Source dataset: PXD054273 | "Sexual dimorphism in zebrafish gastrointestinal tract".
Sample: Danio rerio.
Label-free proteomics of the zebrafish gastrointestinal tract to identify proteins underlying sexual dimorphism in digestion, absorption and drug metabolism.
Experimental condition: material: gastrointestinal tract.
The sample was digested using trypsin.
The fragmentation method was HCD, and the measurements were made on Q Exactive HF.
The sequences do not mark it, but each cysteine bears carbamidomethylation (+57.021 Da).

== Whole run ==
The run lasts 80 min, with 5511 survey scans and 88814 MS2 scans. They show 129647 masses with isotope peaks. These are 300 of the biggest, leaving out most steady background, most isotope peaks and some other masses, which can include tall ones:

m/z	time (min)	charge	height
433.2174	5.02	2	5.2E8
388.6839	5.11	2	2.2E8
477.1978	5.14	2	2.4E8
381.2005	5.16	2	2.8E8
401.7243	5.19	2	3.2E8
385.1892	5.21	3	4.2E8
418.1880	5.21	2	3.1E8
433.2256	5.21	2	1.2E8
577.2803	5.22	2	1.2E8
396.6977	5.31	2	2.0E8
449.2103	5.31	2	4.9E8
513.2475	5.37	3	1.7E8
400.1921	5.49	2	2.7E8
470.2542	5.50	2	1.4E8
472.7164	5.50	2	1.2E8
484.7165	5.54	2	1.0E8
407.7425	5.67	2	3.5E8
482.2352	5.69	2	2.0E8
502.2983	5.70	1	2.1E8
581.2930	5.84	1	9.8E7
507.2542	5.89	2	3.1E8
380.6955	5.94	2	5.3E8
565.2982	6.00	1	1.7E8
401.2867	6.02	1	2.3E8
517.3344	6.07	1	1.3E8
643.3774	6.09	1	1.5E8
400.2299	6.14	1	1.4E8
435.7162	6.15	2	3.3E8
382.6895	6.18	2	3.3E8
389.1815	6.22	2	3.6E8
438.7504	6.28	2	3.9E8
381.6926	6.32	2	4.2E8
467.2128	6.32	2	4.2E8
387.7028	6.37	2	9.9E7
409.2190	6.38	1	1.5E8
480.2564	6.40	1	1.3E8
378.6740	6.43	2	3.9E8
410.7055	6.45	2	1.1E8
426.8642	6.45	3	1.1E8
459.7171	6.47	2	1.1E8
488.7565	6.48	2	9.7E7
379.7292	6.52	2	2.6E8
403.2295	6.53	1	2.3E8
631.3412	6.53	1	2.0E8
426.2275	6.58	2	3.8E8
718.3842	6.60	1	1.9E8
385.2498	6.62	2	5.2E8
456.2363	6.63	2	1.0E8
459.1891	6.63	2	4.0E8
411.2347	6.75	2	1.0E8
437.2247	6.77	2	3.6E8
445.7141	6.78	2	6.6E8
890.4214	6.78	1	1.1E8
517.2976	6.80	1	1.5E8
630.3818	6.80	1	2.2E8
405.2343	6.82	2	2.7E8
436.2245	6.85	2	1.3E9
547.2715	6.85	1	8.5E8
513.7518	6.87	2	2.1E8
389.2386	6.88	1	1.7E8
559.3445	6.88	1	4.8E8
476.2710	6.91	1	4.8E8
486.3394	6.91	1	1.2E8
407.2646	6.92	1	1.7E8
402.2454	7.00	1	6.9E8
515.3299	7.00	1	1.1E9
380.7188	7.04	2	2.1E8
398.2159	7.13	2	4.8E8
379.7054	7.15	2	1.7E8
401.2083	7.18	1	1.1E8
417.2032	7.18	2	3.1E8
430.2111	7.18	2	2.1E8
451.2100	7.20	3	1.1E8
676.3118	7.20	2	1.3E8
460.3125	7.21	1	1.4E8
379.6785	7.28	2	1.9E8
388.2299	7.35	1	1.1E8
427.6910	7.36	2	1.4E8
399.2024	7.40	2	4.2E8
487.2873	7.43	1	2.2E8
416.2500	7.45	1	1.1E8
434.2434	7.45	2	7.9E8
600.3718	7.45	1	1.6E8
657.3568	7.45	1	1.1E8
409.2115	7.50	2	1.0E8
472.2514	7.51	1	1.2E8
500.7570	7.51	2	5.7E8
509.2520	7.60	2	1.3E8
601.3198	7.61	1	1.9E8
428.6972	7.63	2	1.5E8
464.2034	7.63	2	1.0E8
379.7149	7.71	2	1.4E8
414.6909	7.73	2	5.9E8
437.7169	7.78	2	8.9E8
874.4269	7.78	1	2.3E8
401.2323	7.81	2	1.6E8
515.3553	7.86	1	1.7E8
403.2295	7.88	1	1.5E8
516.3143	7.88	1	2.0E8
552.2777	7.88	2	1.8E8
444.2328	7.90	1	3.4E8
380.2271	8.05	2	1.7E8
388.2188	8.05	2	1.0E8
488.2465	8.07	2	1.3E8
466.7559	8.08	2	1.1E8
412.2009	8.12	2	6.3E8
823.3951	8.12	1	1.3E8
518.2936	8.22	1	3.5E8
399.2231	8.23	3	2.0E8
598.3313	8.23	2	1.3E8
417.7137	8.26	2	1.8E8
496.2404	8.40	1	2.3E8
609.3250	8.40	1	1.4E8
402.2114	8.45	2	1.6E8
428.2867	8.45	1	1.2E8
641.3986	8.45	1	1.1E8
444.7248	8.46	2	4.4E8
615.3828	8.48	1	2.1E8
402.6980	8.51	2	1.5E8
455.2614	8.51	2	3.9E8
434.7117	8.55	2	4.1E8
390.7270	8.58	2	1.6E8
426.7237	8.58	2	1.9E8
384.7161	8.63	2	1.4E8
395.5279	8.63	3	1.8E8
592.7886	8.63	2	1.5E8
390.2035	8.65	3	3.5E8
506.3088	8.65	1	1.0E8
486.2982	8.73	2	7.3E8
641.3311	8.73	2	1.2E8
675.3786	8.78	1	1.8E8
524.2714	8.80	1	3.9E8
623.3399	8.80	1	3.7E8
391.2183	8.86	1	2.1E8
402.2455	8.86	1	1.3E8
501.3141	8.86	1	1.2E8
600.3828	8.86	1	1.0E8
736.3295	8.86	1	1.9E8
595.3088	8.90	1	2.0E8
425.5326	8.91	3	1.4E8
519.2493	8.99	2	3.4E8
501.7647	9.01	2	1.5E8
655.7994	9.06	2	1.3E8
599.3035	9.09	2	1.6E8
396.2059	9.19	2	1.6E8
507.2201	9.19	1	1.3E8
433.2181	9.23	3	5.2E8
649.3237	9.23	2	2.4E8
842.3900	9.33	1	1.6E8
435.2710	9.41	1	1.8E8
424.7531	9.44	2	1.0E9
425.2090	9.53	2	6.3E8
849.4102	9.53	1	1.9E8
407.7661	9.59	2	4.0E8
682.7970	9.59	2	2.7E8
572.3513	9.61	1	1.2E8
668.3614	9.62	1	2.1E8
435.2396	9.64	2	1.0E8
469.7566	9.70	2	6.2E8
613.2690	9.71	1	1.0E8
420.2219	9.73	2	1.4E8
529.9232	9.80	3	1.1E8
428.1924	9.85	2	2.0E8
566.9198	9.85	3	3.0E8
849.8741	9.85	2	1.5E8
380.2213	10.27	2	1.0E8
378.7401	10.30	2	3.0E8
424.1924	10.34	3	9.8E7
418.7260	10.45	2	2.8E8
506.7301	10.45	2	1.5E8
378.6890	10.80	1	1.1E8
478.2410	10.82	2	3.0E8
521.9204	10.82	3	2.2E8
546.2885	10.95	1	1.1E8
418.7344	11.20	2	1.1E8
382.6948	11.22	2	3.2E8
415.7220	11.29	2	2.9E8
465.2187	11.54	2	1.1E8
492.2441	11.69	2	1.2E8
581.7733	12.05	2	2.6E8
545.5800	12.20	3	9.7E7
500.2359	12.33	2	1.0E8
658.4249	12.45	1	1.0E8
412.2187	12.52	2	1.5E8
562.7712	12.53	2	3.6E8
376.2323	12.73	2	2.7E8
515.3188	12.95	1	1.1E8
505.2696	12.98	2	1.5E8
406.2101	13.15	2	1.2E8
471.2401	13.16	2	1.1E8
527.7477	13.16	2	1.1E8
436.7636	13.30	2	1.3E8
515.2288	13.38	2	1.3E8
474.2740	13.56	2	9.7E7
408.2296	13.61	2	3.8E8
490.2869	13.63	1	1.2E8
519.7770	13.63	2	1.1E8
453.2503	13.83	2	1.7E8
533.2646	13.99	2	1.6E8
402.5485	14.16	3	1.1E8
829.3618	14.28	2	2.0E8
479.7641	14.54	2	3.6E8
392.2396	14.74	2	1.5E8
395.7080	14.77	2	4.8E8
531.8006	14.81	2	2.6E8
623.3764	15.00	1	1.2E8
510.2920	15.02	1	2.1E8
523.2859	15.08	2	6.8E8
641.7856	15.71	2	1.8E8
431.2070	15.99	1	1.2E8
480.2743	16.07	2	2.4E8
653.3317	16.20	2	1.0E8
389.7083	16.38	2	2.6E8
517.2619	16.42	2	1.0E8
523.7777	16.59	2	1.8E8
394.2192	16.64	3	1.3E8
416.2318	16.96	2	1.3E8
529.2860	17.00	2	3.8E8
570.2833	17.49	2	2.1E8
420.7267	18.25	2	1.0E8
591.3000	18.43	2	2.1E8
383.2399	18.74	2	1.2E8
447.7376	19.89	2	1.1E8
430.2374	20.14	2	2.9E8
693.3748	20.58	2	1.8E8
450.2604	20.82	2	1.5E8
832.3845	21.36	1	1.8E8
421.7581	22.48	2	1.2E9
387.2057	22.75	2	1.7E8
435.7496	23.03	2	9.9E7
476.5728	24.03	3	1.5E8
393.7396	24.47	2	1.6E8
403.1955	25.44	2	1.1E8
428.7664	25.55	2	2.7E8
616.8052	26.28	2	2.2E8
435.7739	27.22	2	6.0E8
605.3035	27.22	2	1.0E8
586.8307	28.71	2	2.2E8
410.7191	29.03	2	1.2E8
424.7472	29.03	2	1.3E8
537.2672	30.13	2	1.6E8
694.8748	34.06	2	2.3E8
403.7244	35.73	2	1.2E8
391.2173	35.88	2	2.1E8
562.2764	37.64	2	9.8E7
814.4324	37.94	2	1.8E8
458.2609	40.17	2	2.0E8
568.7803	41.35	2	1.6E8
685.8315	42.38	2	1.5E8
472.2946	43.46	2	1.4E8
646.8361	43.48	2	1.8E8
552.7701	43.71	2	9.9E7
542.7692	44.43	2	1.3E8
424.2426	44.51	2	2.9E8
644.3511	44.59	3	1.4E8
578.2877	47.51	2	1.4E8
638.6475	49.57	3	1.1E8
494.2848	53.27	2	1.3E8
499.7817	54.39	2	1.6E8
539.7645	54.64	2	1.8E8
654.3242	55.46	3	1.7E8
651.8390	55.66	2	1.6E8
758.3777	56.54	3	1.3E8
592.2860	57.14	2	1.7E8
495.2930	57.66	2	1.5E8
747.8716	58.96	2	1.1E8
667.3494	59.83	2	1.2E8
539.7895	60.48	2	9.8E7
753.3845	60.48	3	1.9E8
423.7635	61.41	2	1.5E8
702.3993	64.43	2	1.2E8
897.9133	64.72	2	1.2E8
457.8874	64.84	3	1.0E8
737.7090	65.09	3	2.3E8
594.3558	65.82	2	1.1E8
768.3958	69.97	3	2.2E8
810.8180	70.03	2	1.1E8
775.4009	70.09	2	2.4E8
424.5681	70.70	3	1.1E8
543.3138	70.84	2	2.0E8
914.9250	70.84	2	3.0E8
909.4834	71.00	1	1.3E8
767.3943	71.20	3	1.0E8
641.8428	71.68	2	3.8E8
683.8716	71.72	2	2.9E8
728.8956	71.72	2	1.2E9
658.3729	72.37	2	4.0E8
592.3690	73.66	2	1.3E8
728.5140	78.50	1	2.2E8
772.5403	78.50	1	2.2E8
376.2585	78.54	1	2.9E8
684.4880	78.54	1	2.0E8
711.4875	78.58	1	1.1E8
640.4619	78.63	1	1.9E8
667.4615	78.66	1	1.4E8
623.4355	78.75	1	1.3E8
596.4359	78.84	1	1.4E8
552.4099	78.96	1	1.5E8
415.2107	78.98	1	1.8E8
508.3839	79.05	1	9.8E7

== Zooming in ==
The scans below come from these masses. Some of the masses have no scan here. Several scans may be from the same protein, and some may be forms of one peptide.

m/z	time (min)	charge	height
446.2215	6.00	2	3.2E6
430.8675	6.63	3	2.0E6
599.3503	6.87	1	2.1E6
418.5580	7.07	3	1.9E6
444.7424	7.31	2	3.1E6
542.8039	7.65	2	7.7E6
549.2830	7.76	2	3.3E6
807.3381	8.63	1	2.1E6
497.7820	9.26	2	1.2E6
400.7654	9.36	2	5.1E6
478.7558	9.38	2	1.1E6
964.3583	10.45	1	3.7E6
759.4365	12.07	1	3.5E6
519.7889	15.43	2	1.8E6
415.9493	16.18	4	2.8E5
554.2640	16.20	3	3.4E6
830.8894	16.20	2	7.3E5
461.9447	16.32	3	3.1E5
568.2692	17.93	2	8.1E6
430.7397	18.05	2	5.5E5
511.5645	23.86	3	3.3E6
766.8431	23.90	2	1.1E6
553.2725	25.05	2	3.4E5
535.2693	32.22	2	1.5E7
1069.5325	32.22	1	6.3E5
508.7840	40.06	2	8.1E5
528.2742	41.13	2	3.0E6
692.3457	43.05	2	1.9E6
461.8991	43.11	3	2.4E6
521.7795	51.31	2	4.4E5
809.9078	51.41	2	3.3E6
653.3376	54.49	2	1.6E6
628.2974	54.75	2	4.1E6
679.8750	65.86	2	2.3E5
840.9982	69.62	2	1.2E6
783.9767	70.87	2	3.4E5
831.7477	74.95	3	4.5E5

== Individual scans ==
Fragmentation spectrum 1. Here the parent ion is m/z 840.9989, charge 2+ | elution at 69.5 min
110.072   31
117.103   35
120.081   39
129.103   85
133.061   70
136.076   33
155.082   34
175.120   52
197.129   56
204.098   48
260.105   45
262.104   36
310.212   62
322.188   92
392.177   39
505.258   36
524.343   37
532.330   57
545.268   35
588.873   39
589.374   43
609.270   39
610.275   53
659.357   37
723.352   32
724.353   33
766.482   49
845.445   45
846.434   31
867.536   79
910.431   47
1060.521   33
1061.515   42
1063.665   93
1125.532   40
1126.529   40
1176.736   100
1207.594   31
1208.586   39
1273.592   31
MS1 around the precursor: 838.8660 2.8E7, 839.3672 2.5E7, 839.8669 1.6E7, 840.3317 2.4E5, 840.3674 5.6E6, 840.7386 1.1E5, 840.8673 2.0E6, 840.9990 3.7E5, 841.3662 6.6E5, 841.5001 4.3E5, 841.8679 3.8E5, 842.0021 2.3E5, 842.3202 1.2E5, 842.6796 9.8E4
Fragment ions:
1176.736: b11+
867.536: b8+
133.061: y1+
310.212: int PVI
532.330: b10++
766.482: b7+
204.098: y2+
589.374: b11++ isotope
392.177: y4+
588.873: b11++
524.343: int PVIIT
505.258: y5+
Sequence: NSKPLIITPVIITSAN
Certainty: good, 90%

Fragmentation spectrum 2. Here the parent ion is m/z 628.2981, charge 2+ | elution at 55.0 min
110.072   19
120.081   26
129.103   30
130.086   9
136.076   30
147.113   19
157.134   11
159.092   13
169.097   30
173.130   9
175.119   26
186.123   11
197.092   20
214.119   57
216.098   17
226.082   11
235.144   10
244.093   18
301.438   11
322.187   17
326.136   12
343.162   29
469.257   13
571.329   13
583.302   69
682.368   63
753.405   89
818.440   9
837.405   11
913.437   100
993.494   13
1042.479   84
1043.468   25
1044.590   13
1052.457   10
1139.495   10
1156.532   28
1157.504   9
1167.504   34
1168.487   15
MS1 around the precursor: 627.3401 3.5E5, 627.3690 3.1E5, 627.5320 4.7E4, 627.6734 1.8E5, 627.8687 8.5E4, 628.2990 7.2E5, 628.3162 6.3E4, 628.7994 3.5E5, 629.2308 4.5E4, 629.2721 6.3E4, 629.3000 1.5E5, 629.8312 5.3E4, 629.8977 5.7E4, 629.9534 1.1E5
Fragment ions:
913.437: y7+
753.405: y6+
1042.479: y8+
583.302: y4+
682.368: y5+
214.119: b2+
343.162: b3+
1156.532: y9+
175.119: y1+
120.081: imm F
197.092: b2-NH3+
244.093: int NE
216.098: int NE-CO
322.187: y2+
469.257: y3+
326.136: b3-NH3+
186.123: a2+
226.082: int NE-H2O
1139.495: y9-NH3+
Sequence: VNECAVNFFR
Certainty: firm, 99%

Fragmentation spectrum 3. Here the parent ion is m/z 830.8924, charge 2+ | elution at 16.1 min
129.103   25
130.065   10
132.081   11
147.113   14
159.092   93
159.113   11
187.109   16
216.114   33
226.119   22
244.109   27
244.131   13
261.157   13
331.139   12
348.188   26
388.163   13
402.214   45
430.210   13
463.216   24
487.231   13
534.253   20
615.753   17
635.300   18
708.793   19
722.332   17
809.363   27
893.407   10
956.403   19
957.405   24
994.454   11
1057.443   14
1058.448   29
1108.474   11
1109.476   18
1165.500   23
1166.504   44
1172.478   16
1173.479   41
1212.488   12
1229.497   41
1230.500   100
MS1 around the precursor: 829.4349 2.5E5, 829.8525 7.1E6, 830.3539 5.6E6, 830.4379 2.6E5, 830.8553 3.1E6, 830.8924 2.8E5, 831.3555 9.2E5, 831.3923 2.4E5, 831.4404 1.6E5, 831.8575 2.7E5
Fragment ions:
129.103: y1-H2O+
147.113: y1+
244.131: y2-H2O+
Sequence: KQQHEFDNCVLDK
Certainty: tentative, 60%

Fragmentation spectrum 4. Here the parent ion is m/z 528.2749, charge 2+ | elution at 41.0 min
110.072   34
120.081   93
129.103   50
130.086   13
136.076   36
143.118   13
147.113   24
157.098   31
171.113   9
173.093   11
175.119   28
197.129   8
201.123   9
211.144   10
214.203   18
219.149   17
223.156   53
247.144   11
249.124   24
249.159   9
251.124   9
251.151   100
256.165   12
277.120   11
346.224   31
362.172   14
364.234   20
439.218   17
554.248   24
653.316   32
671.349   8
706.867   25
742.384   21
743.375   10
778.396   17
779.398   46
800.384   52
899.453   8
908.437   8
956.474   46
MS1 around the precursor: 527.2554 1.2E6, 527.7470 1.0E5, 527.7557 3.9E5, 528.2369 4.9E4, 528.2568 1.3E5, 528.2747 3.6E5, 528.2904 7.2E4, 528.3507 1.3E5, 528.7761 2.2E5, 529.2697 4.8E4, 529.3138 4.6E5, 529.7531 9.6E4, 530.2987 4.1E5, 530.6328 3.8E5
Fragment ions:
120.081: imm F
800.384: y6+
129.103: a2+
956.474: y8+
136.076: imm Y
653.316: y5+
157.098: b2+
147.113: y1+
554.248: y4+
439.218: y3+
219.149: int VF-CO
362.172: int FVD
130.086: y1-NH3+
256.165: b3+
247.144: int VF
899.453: y7+
Sequence: VGVFVDYEK
Certainty: firm, 99%

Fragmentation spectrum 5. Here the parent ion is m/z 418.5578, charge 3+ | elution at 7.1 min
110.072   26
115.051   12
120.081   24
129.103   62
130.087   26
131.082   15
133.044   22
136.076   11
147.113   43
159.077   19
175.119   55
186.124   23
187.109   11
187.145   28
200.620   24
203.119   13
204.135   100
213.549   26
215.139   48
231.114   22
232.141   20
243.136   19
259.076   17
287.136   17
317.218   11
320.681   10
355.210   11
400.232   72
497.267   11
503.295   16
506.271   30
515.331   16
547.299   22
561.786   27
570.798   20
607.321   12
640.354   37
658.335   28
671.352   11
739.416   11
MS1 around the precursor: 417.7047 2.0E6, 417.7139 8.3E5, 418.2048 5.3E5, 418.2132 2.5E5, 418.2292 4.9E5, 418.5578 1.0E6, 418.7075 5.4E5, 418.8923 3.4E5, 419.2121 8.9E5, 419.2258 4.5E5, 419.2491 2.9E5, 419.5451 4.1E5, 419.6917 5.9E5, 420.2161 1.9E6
Fragment ions:
175.119: y1+
215.139: a2+
640.354: y5+
506.271: y9++
561.786: y10-H2O++
110.072: imm H
570.798: y10++
243.136: b2+
503.295: y4+
497.267: y9-H2O++
739.416: y6+
320.681: y5++
Sequence: LEGTNVHEAKR
Certainty: firm, 99%

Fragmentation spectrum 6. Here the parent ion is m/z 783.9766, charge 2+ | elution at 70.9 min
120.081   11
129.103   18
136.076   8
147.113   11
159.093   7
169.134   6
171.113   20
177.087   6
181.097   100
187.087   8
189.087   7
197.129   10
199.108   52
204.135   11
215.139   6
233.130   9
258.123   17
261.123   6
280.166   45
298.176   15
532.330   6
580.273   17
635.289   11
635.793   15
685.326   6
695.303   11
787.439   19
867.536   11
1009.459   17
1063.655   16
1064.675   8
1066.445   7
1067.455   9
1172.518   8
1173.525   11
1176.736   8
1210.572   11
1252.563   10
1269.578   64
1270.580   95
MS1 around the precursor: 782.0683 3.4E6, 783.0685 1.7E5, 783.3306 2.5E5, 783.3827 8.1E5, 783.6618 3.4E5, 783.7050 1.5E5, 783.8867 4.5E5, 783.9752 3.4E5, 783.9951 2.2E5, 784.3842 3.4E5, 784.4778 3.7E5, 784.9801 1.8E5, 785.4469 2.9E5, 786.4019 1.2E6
Compared with scan 1, this peptide measures about 114.04 Da lighter. Shared peaks include scan 1's b8+, b10++ and b11+.
Fragment ions:
1063.655: b10+
867.536: b8+
1176.736: b11+
532.330: b10++
177.087: y2+
Sequence: NSKPLIITPVIITSA
Certainty: tentative, 60%

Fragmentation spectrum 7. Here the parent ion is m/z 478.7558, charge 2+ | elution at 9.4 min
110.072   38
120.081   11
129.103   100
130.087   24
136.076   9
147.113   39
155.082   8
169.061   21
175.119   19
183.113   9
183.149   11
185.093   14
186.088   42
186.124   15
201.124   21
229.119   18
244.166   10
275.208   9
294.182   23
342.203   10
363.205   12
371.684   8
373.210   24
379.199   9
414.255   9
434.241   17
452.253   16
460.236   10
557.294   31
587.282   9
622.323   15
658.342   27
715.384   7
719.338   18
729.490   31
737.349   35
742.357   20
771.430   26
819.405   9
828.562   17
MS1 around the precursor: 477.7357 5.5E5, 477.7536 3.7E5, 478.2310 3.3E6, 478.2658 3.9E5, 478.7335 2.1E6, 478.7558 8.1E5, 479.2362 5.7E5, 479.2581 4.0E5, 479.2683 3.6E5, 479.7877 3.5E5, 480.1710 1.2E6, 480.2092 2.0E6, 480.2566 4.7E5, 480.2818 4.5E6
Fragment ions:
129.103: y1-H2O+
186.088: b2+
147.113: y1+
557.294: y5+
658.342: y6+
771.430: y7+
373.210: y3+
130.087: y1-NH3+
169.061: b2-NH3+
Sequence: GQITPSPEK
Certainty: firm, 99%

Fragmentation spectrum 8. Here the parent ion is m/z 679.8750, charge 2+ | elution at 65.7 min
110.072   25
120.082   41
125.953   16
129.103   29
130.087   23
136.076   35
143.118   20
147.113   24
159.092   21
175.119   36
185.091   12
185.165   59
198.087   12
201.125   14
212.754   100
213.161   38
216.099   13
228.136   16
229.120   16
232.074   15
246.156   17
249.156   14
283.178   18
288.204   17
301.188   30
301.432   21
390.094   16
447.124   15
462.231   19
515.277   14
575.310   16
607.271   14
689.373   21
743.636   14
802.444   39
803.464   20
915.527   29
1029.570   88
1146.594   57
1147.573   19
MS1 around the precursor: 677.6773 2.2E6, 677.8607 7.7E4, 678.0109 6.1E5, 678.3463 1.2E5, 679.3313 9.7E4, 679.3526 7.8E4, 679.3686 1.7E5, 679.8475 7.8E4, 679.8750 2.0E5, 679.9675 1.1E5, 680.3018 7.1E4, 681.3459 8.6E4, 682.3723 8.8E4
Fragment ions:
185.165: a2+
1146.594: y10+
802.444: y7+
213.161: b2+
175.119: y1+
915.527: y8+
462.231: y4+
246.156: y2+
575.310: y5+
Sequence: LVACLLNISEAR
Certainty: firm, 99%

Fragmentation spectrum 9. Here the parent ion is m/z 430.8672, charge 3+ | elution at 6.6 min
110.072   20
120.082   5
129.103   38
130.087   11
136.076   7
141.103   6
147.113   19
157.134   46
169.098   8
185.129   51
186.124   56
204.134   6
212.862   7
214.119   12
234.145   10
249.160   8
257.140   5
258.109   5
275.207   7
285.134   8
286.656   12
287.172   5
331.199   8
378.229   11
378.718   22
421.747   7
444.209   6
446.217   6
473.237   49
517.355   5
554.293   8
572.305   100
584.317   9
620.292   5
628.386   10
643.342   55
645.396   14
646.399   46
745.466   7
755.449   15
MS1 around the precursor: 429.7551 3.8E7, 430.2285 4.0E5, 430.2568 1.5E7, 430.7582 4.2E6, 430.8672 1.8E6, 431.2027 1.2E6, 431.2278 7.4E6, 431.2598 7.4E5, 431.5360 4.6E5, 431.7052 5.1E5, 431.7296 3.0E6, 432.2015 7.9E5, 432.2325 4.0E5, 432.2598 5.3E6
Fragment ions:
129.103: y1-H2O+
110.072: imm H
147.113: y1+
130.087: y1-NH3+
234.145: y2+
331.199: y3+
285.134: b2+
257.140: a2+
120.082: imm F
Sequence: HFGSQCDKPSK
Certainty: tentative, 60%

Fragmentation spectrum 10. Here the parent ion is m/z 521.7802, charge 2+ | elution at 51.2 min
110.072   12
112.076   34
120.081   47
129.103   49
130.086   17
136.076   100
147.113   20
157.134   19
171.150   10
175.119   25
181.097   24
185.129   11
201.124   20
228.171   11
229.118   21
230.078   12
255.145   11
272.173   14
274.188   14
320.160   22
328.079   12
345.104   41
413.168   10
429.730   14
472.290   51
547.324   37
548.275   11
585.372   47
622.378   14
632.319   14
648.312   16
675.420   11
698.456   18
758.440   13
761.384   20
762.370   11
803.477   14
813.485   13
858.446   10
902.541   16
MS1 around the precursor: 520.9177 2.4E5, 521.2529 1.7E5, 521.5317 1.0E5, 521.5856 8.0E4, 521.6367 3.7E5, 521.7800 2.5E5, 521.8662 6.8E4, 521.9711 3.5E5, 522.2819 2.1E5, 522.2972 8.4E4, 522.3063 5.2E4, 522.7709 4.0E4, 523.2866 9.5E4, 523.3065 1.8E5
Fragment ions:
472.290: y4+
585.372: y5+
345.104: b3+
175.119: y1+
698.456: y6+
272.173: y2+
813.485: y7+
328.079: b3-NH3+
230.078: b2+
255.145: y2-NH3+
Sequence: DNDLISLPR
Certainty: firm, 99%

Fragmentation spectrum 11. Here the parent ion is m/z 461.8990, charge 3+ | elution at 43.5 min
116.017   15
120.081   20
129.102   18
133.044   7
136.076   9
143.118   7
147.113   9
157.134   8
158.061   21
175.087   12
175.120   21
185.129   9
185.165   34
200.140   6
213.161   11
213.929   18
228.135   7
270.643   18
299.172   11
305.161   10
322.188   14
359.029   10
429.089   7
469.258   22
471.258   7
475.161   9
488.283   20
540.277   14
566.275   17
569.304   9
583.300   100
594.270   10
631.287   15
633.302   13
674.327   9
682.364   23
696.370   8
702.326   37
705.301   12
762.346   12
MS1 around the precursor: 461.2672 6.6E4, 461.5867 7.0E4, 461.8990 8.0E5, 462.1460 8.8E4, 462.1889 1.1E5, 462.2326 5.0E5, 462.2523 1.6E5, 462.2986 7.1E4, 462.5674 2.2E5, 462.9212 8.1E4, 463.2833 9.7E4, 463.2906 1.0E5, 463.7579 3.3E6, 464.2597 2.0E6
Compared with scan 2, the neutral mass is about 128.09 Da heavier. Recurring here: that scan's y1+, y2+, y3+, y4+ and y5+. Moved by the same mass: that scan's b3+ to 471.258 (b4+ here).
Fragment ions:
583.300: y4+
702.326: b6+
682.364: y5+
469.258: y3+
175.120: y1+
120.081: imm F
566.275: y4-NH3+
631.287: b5+
322.188: y2+
305.161: y2-NH3+
475.161: int NECA
674.327: a6+
471.258: b4+
133.044: imm C(cam)
Sequence: KVNECAVNFFR
Certainty: firm, 99%

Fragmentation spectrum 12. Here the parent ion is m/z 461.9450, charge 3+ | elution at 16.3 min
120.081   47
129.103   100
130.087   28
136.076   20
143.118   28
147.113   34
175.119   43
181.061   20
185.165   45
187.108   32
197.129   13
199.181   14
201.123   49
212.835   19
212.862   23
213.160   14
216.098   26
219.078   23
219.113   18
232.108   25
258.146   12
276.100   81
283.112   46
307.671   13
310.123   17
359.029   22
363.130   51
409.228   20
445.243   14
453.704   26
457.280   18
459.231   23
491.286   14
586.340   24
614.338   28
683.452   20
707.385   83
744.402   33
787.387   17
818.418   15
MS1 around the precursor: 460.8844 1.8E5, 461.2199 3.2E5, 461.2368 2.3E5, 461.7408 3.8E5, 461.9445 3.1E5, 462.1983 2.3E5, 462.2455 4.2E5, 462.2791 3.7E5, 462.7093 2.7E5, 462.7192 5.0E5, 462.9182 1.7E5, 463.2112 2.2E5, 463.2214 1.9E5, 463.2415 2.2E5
Fragment ions:
129.103: y1-H2O+
185.165: a2+
147.113: y1+
130.087: y1-NH3+
586.340: y11++
683.452: y6+
213.160: b2+
258.146: y2-NH3+
Sequence: VLSEGSKPVLVQK
Certainty: good, 90%

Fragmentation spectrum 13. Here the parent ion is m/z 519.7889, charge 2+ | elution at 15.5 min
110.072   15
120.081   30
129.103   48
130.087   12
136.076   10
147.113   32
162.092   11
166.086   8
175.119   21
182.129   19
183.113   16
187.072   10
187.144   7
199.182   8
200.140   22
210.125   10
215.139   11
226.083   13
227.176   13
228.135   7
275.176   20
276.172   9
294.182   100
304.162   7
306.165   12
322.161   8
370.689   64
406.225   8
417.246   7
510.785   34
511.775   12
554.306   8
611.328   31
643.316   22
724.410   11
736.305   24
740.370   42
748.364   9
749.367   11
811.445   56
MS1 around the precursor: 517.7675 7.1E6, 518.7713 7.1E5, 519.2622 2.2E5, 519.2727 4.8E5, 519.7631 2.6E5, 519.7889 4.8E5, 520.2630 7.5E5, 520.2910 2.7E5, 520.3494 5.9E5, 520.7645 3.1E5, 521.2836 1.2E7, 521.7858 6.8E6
Fragment ions:
811.445: y7+
510.785: precursor-H2O++
611.328: y5+
200.140: a2+
175.119: y1+
110.072: imm H
306.165: y5++
724.410: y6+
210.125: b2-H2O+
406.225: y7++
554.306: y4+
228.135: b2+
417.246: y3+
304.162: y2+
Sequence: QVSLGHIER
Certainty: firm, 99%

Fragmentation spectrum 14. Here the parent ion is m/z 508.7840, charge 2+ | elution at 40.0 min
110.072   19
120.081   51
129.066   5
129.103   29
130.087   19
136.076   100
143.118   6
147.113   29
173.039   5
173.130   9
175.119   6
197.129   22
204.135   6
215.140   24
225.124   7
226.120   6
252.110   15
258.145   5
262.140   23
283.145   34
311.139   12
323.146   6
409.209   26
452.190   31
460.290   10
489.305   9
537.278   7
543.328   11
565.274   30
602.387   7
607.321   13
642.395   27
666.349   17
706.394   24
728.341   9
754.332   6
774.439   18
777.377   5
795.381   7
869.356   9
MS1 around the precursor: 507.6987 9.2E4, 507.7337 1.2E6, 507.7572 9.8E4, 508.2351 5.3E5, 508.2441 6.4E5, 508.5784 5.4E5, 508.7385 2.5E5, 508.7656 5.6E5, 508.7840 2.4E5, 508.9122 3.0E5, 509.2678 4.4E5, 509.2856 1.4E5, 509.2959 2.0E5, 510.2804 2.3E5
Fragment ions:
129.103: y1-H2O+
147.113: y1+
215.140: a2+
130.087: y1-NH3+
774.439: y7+
489.305: y4+
602.387: y5+
225.124: b2-H2O+
Sequence: EIGDLTQLK
Certainty: firm, 99%
Apparently also in the isolation window: HNAEIYESAVFDK (3+, m/z 508.24): b2+ 252.110, y2+ 262.140, b3+ 323.146, y3+ 409.209, b4+ 452.190, b5+ 565.274, y6+ 666.349, b6+ 728.341

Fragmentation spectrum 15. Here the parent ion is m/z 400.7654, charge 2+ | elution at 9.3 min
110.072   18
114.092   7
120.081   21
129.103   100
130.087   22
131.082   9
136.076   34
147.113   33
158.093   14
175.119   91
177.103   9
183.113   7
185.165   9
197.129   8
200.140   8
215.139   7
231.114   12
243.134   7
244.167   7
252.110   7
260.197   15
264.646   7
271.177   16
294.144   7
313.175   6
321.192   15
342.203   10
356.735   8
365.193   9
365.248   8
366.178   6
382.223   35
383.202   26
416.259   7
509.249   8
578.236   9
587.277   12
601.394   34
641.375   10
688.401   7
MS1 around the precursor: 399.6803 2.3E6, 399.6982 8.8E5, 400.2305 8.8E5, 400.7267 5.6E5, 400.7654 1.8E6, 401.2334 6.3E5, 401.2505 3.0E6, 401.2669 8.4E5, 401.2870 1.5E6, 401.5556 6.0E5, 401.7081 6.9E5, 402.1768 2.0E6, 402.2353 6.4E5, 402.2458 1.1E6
Fragment ions:
129.103: y1-H2O+
601.394: y5+
147.113: y1+
130.087: y1-NH3+
260.197: y2+
200.140: b2+
356.735: y6-NH3++
365.248: y6++
183.113: b2-NH3+
Sequence: AKEIVLK
Certainty: good, 95%

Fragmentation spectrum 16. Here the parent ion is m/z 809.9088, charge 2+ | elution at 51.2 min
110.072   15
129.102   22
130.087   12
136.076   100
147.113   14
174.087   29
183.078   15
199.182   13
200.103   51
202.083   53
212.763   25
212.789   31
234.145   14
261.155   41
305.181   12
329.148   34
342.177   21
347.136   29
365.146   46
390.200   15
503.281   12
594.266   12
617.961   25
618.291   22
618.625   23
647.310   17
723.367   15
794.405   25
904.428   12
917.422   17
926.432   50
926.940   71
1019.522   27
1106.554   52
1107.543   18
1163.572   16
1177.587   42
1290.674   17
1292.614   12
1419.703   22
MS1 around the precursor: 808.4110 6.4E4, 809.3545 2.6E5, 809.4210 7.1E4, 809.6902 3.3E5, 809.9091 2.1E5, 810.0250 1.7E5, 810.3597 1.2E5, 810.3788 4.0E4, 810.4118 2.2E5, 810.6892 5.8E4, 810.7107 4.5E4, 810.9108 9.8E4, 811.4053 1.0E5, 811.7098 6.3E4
Fragment ions:
1106.554: y10+
200.103: b2+
1177.587: y11+
329.148: b3+
1019.522: y9+
129.102: y1-H2O+
1419.703: y13+
1290.674: y12+
183.078: b2-NH3+
234.145: y2+
147.113: y1+
130.087: y1-NH3+
305.181: y3+
Sequence: AQELASCEALQLASK
Certainty: firm, 99%

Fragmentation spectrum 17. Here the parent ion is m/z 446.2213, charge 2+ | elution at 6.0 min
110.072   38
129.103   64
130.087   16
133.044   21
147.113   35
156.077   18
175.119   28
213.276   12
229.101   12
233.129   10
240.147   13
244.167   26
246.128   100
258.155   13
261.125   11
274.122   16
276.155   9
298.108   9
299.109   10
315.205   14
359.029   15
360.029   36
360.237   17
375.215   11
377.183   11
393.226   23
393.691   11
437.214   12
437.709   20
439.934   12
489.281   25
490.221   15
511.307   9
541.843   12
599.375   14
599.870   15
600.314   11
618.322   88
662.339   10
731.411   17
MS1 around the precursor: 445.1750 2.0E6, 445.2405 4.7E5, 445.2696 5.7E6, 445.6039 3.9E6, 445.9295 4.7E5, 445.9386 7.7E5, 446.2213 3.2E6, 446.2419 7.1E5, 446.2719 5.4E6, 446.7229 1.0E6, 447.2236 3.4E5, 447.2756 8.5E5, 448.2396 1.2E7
Fragment ions:
246.128: a2+
618.322: y5+
129.103: y1-H2O+
147.113: y1+
489.281: y4+
133.044: a1+
437.709: precursor-NH3++
360.237: y3+
731.411: y6+
130.087: y1-NH3+
274.122: b2+
437.214: precursor-H2O++
600.314: y5-H2O+
Sequence: CLEEGRK
Certainty: good, 90%

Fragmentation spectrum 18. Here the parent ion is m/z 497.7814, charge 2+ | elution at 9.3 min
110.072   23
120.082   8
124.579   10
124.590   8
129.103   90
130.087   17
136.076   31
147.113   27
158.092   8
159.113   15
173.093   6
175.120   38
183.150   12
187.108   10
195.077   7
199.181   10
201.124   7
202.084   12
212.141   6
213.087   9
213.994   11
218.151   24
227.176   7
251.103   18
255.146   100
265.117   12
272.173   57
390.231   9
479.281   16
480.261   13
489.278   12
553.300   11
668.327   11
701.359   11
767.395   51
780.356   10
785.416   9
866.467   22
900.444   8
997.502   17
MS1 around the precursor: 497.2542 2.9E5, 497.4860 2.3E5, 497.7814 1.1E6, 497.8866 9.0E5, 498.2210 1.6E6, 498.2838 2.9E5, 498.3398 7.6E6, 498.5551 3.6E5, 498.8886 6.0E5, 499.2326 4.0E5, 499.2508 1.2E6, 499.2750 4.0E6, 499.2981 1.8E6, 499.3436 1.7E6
Fragment ions:
129.103: y1-H2O+
767.395: y7+
136.076: imm Y
147.113: y1+
218.151: y2+
866.467: y8+
130.087: y1-NH3+
553.300: y5+
668.327: y6+
187.108: y4-NH3++
201.124: y2-NH3+
Sequence: KVVDYTAAK
Certainty: firm, 99%

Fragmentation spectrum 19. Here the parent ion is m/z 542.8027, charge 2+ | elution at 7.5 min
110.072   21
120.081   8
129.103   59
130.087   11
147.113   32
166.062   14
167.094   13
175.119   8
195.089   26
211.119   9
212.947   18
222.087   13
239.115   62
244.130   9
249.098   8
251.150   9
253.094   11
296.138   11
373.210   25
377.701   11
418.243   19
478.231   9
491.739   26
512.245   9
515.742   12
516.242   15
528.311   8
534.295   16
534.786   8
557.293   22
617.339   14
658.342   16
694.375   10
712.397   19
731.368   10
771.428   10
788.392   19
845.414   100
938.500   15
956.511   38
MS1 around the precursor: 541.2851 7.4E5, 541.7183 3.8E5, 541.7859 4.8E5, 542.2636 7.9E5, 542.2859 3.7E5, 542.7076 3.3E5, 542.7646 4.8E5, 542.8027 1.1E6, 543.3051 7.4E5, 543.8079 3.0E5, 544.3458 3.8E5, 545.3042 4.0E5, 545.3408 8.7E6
Compared with scan 7, the neutral mass is about 128.09 Da heavier. Shared peaks include that scan's y1+, y3+, y5+, y6+ and y7+.
Fragment ions:
129.103: y1-H2O+
956.511: y9+
147.113: y1+
373.210: y3+
557.293: y5+
712.397: b7+
534.295: precursor-NH3++
658.342: y6+
938.500: b9+
130.087: y1-NH3+
377.701: y7-NH3++
771.428: y7+
528.311: b5+
Sequence: KGQITPSPEK
Certainty: firm, 99%

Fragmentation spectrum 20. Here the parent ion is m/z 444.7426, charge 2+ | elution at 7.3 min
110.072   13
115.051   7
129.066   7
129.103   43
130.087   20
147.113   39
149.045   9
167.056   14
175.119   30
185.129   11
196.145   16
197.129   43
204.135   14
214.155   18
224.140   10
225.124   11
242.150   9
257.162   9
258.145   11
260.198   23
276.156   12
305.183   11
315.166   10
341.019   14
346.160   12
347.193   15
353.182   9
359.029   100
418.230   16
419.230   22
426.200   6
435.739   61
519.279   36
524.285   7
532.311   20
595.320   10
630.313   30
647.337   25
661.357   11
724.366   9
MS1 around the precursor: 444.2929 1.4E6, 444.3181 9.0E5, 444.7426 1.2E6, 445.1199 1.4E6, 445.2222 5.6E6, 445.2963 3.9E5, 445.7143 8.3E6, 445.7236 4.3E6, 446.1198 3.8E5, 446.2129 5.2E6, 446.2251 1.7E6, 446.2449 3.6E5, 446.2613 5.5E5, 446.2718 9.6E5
Fragment ions:
435.739: precursor-H2O++
129.103: y1-H2O+
147.113: y1+
519.279: y5+
630.313: y6-NH3+
647.337: y6+
130.087: y1-NH3+
214.155: a2+
418.230: y4+
347.193: y3+
276.156: y2+
225.124: b2-NH3+
258.145: y2-H2O+
595.320: b6-H2O+
224.140: b2-H2O+
315.166: y6-H2O++
242.150: b2+
724.366: b7-H2O+
353.182: b3-NH3+
524.285: b5-H2O+
Sequence: QLQTAAEK
Certainty: firm, 99%

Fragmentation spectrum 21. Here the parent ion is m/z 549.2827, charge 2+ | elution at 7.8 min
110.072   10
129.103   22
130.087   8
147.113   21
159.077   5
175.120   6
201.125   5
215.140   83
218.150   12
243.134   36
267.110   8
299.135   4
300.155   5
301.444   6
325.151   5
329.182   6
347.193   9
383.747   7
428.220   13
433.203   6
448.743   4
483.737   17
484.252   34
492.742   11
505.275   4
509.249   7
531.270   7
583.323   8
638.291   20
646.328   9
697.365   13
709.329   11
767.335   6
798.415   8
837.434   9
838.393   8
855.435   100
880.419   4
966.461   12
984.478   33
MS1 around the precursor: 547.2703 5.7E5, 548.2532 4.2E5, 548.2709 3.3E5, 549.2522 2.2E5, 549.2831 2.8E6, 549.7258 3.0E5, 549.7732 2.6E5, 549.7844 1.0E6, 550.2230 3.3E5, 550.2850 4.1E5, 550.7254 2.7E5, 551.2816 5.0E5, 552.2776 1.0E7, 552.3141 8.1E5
Against scan 5, the neutral mass is about 156.10 Da lighter. The peaks in common include scan 5's b2+. Moved by the same mass, divided by the ion's charge: scan 5's y4+ to 347.193 (y3+ here), y5+ to 484.252 (y4+ here), y6+ to 583.323 (y5+ here), y9++ to 428.220 (y8++ here), y10++ to 492.742 (y9++ here).
Fragment ions:
855.435: y8+
215.140: a2+
243.134: b2+
484.252: y4+
984.478: y9+
129.103: y1-H2O+
147.113: y1+
483.737: y9-H2O++
428.220: y8++
697.365: y6+
218.150: y2+
966.461: y9-H2O+
492.742: y9++
110.072: imm H
347.193: y3+
583.323: y5+
798.415: y7+
267.110: int HE
130.087: y1-NH3+
329.182: y3-H2O+
159.077: int GT
201.125: y2-NH3+
300.155: b3+
880.419: b8+
Sequence: LEGTNVHEAK
Certainty: firm, 99%

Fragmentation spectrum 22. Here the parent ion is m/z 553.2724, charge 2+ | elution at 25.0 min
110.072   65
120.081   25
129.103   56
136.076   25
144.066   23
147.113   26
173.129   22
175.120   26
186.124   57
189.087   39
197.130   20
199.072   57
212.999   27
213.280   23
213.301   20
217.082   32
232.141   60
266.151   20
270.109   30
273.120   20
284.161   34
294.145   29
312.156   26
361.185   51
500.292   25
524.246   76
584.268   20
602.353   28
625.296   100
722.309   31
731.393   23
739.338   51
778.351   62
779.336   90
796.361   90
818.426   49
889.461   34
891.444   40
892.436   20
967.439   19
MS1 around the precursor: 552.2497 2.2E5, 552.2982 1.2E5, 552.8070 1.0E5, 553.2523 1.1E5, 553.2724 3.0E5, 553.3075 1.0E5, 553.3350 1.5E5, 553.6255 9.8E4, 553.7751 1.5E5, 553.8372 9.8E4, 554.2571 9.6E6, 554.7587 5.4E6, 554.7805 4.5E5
Fragment ions:
199.072: b2-H2O+
129.103: y1-H2O+
818.426: y8+
189.087: a2+
889.461: y9+
217.082: b2+
270.109: b3-H2O+
602.353: y6+
147.113: y1+
731.393: y7+
Sequence: DTASEALEAAK
Certainty: firm, 99%

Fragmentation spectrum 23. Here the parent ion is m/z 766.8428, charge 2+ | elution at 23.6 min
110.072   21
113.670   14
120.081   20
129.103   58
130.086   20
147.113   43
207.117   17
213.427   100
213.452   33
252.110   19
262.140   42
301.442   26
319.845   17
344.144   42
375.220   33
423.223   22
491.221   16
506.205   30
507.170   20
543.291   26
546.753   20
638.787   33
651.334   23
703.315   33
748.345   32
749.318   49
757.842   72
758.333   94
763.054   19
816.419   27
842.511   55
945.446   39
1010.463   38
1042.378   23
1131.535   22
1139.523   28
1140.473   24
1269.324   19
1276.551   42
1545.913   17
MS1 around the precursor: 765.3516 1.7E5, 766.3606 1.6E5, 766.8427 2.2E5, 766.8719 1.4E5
Fragment ions:
758.333: precursor-NH3++
757.842: precursor-H2O++
129.103: y1-H2O+
147.113: y1+
262.140: y2+
1010.463: y8+
375.220: y3+
638.787: y10++
506.205: b4-NH3+
1042.378: b8-NH3+
110.072: imm H
130.086: y1-NH3+
120.081: imm F
Sequence: QQHEFDNCVLDK
Certainty: firm, 99%

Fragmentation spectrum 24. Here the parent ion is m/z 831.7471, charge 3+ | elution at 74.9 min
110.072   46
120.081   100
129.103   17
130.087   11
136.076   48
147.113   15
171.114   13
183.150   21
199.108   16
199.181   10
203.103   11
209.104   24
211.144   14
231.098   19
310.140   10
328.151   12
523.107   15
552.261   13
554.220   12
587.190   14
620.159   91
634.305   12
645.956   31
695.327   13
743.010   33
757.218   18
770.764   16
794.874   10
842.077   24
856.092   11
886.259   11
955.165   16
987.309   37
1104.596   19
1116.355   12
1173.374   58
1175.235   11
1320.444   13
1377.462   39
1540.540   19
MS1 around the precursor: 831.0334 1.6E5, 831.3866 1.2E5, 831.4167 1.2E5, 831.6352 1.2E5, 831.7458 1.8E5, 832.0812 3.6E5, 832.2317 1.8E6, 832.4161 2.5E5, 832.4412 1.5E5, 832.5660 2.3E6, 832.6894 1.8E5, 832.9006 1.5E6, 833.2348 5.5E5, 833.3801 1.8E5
Fragment ions:
120.081: imm F
110.072: imm H
209.104: b2+
1104.596: y10+
129.103: y1-H2O+
147.113: y1+
695.327: b13++
552.261: b10++
634.305: y6+
130.087: y1-NH3+
Sequence: HAVDVTLDHDTANPFLILSDDGK
Certainty: tentative, 60%

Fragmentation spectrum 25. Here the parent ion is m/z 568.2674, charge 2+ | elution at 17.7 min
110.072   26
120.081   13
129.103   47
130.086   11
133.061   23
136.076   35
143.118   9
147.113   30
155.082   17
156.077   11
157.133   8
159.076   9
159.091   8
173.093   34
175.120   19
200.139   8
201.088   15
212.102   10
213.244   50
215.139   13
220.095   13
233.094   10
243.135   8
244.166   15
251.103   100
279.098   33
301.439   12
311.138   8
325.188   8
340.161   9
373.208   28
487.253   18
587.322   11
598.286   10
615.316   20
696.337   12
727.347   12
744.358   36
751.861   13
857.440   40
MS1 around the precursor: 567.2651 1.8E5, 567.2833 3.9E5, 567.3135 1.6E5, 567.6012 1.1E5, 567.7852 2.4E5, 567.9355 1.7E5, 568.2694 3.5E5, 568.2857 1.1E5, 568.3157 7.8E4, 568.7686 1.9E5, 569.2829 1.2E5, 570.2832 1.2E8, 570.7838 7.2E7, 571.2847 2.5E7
Fragment ions:
251.103: a2+
129.103: y1-H2O+
857.440: y7+
744.358: y6+
136.076: imm Y
279.098: b2+
147.113: y1+
373.208: y3+
615.316: y5+
487.253: y4+
215.139: int LE-CO
130.086: y1-NH3+
212.102: int NP
598.286: y5-NH3+
340.161: int QNP
243.135: int LE
Sequence: DYLEQNPEK
Certainty: firm, 99%

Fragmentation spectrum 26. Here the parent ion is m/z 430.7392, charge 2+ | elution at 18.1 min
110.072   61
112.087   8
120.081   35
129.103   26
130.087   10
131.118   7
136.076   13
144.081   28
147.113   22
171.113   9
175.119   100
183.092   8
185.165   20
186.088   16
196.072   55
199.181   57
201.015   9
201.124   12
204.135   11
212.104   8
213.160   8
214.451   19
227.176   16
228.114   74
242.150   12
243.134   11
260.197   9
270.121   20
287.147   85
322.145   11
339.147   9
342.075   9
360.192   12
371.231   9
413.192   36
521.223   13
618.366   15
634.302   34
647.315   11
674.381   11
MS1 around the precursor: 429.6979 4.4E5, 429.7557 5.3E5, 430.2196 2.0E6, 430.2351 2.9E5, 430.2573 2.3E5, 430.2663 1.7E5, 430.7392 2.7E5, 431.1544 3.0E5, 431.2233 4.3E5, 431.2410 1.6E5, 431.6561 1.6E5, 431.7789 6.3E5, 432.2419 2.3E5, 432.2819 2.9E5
Fragment ions:
199.181: a2+
634.302: y6+
129.103: y1-H2O+
147.113: y1+
227.176: b2+
521.223: y5+
204.135: y2+
130.087: y1-NH3+
Sequence: LILSDDGK
Certainty: fair, 75%

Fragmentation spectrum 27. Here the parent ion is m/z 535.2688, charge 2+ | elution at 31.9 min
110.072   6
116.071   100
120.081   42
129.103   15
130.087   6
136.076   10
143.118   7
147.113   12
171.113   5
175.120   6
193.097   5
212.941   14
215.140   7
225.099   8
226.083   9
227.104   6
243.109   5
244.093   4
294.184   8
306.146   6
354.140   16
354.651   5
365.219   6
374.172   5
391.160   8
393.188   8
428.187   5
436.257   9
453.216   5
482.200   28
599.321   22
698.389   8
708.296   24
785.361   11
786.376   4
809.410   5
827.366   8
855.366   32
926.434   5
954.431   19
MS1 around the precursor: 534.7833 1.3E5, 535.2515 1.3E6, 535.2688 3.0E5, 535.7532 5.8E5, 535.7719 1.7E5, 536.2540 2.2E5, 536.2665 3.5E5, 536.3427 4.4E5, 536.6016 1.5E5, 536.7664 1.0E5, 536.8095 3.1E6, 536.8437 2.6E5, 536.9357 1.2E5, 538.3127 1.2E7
Fragment ions:
120.081: imm F
599.321: y5+
354.140: b3-H2O+
129.103: y1-H2O+
147.113: y1+
136.076: imm Y
436.257: y4+
226.083: b2-H2O+
698.389: y6+
294.184: y2+
130.087: y1-NH3+
365.219: y3+
306.146: int YAA
453.216: int YAAF
244.093: b2+
Sequence: ENQVYAAFK
Certainty: firm, 99%

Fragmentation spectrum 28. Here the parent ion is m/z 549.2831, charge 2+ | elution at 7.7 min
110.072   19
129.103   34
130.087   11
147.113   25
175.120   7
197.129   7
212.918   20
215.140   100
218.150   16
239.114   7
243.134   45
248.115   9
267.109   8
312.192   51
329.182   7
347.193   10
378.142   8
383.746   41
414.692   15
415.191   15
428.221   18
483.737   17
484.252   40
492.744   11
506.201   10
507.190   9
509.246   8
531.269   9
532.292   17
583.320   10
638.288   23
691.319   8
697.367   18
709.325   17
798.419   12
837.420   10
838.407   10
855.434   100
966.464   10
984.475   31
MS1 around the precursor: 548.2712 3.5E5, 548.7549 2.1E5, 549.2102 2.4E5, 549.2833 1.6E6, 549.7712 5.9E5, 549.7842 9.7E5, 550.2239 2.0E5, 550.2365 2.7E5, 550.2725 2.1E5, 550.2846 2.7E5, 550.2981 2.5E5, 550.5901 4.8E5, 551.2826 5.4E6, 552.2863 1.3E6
The same precursor as scan 21 and at about the same time. The peaks in common include that scan's y4+, y5+, y6+, y7+, y8+, y8++, y9+ and y9++.
Fragment ions:
855.434: y8+
215.140: a2+
243.134: b2+
484.252: y4+
129.103: y1-H2O+
984.475: y9+
147.113: y1+
110.072: imm H
697.367: y6+
428.221: y8++
483.737: y9-H2O++
218.150: y2+
798.419: y7+
492.744: y9++
130.087: y1-NH3+
966.464: y9-H2O+
347.193: y3+
837.420: y8-H2O+
838.407: y8-NH3+
583.320: y5+
267.109: int HE
329.182: y3-H2O+
239.114: int HE-CO
Sequence: LEGTNVHEAK
Certainty: firm, 99%

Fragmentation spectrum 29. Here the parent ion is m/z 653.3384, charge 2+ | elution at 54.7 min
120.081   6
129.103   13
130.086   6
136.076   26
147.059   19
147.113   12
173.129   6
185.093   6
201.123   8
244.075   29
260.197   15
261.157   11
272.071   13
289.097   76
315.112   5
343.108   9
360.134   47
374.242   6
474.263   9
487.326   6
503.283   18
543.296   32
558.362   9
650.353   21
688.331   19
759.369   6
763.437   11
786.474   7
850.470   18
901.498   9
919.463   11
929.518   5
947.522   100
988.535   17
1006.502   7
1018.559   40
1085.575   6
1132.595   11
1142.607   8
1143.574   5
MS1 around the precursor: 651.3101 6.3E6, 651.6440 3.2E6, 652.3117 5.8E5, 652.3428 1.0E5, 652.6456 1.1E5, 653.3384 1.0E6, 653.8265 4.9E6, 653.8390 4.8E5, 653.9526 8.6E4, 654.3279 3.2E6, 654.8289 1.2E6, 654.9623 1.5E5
Fragment ions:
543.296: y10++
136.076: imm Y
988.535: y9+
129.103: y1-H2O+
147.113: y1+
261.157: y2+
558.362: y5+
901.498: y8+
1142.607: y11+
786.474: y7+
487.326: y4+
374.242: y3+
130.086: y1-NH3+
Sequence: YGPSDDIALLNK
Certainty: firm, 99%

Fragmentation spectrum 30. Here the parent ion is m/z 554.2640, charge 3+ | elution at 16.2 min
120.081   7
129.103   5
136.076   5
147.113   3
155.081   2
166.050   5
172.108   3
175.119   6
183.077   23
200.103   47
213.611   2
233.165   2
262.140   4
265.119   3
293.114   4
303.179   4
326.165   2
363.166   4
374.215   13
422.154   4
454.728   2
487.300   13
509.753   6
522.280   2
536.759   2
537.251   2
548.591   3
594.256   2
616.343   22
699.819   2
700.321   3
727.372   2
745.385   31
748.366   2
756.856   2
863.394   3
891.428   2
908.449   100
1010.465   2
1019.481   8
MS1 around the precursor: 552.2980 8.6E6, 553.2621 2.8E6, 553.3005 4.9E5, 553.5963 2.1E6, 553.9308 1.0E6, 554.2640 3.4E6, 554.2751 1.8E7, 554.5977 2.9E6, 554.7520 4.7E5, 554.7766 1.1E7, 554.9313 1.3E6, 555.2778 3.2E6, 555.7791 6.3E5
Compared with scan 23, the neutral mass is about 128.10 Da heavier. Recurring here: that scan's y1+, y2+ and y8+.
Fragment ions:
120.081: imm F
129.103: y1-H2O+
262.140: y2+
147.113: y1+
700.321: b11++
548.591: precursor-NH3+++
863.394: y7+
1010.465: y8+
522.280: b4+
326.165: b5++
748.366: y6+
Sequence: KQQHEFDNCVLDK
Certainty: good, 90%
Apparently also in the isolation window: AQYEEIAQR (2+, m/z 554.28): y1+ 175.119, b2+ 200.103, y2+ 303.179, b3+ 363.166, y3+ 374.215, y4+ 487.300, y5+ 616.343, y6+ 745.385, y7+ 908.449

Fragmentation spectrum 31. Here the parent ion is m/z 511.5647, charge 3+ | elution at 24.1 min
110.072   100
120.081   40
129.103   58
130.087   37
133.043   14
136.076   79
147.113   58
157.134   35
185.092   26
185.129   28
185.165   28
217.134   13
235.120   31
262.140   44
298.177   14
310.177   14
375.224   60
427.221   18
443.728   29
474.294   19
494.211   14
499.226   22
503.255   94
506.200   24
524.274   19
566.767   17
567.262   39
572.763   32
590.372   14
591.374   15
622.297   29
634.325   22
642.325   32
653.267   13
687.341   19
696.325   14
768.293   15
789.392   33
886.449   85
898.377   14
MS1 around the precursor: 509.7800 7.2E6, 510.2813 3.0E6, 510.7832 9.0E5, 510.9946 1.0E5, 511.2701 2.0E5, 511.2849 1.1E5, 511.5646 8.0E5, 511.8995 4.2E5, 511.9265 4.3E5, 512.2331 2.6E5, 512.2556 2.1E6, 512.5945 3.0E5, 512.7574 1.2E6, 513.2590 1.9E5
Same neutral mass as scan 23, in a different charge state. Shared peaks include that scan's y1+, y2+ and y3+.
Fragment ions:
110.072: imm H
375.224: y3+
147.113: y1+
129.103: y1-H2O+
262.140: y2+
120.081: imm F
130.087: y1-NH3+
506.200: b4-NH3+
634.325: y5+
474.294: y4+
768.293: b6-NH3+
133.043: imm C(cam)
653.267: b5-NH3+
Sequence: QQHEFDNCVLDK
Certainty: good, 90%

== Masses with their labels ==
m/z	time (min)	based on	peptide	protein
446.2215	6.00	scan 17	CLEEGRK	ndufa8
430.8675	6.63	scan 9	HFGSQCDKPSK (uncertain)	ndufa8, if the peptide is right
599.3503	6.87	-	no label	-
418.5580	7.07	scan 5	LEGTNVHEAKR	suclg2
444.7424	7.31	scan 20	QLQTAAEK	si:ch211-1a19.3
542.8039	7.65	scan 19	KGQITPSPEK	btr31
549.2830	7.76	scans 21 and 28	LEGTNVHEAK	suclg2
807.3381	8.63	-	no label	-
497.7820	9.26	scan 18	KVVDYTAAK	a variant or close relative of rab1ab
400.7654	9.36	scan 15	AKEIVLK	suclg2
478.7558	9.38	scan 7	GQITPSPEK	btr31
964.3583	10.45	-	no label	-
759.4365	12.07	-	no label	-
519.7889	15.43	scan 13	QVSLGHIER	btr31
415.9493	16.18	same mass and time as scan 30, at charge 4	KQQHEFDNCVLDK	ndufa8
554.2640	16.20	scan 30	KQQHEFDNCVLDK	ndufa8
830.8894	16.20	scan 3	KQQHEFDNCVLDK (uncertain)	ndufa8, if the peptide is right
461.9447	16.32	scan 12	VLSEGSKPVLVQK	cd36
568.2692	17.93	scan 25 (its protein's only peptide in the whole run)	DYLEQNPEK	macrod1 (rests on one peptide)
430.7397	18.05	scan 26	LILSDDGK (uncertain)	a variant or close relative of btr31, if the peptide is right
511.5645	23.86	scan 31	QQHEFDNCVLDK	ndufa8
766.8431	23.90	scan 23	QQHEFDNCVLDK	ndufa8
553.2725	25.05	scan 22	DTASEALEAAK	suclg2
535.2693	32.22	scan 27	ENQVYAAFK	suclg2
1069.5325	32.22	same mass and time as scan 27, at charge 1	ENQVYAAFK	suclg2
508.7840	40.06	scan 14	EIGDLTQLK	rsu1
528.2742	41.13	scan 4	VGVFVDYEK	btr31
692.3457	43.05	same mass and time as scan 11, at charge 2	KVNECAVNFFR	ndufa8
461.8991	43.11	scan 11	KVNECAVNFFR	ndufa8
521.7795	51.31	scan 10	DNDLISLPR	rsu1
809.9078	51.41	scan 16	AQELASCEALQLASK	si:ch211-1a19.3
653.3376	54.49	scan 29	YGPSDDIALLNK	cd36
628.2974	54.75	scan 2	VNECAVNFFR	ndufa8
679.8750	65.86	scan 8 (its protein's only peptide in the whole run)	LVACLLNISEAR	ftcdnl1 (rests on one peptide)
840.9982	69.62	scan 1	NSKPLIITPVIITSAN	btr31
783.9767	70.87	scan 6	NSKPLIITPVIITSA (uncertain)	btr31, if the peptide is right
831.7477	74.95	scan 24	HAVDVTLDHDTANPFLILSDDGK (uncertain)	a variant or close relative of btr31, if the peptide is right

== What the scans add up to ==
- Scans 1, 4, 7, 13 and 19: 5 peptides of Bloodthirsty-related gene family, member 31 (btr31, A0A0R4IVY0). These scans cover residues 180-188, 238-247, 279-287 and 327-342 of its 342 residues. Scans 6, 24 and 26 may belong here too.
- Scans 2, 11, 17, 23, 30 and 31: 5 peptides of NADH dehydrogenase [ubiquinone] 1 alpha subcomplex subunit 8 (ndufa8, Q6PC22). These scans cover residues 56-72 and 102-114 of its 172 residues. Scans 3 and 9 may belong here too.
- Scans 5, 15, 21, 22, 27 and 28: 5 peptides of Succinate--CoA ligase [GDP-forming] subunit beta, mitochondrial (suclg2, F1R7X5). These scans cover residues 63-73, 77-83, 339-347 and 393-403 of its 432 residues.
- Scans 10 and 14: 2 peptides of Ras suppressor protein 1 (rsu1, A0A8M9PGI2). These scans cover residues 173-190 of its 284 residues.
- Scans 12 and 29: 2 peptides of Platelet glycoprotein 4 (cd36, Q6DHC7). These scans cover residues 77-89 and 382-393 of its 465 residues.
- Scans 16 and 20: 2 peptides of Rho GTPase-activating protein gacN (si:ch211-1a19.3, A0A0R4IVF2). These scans cover residues 154-176 of its 239 residues.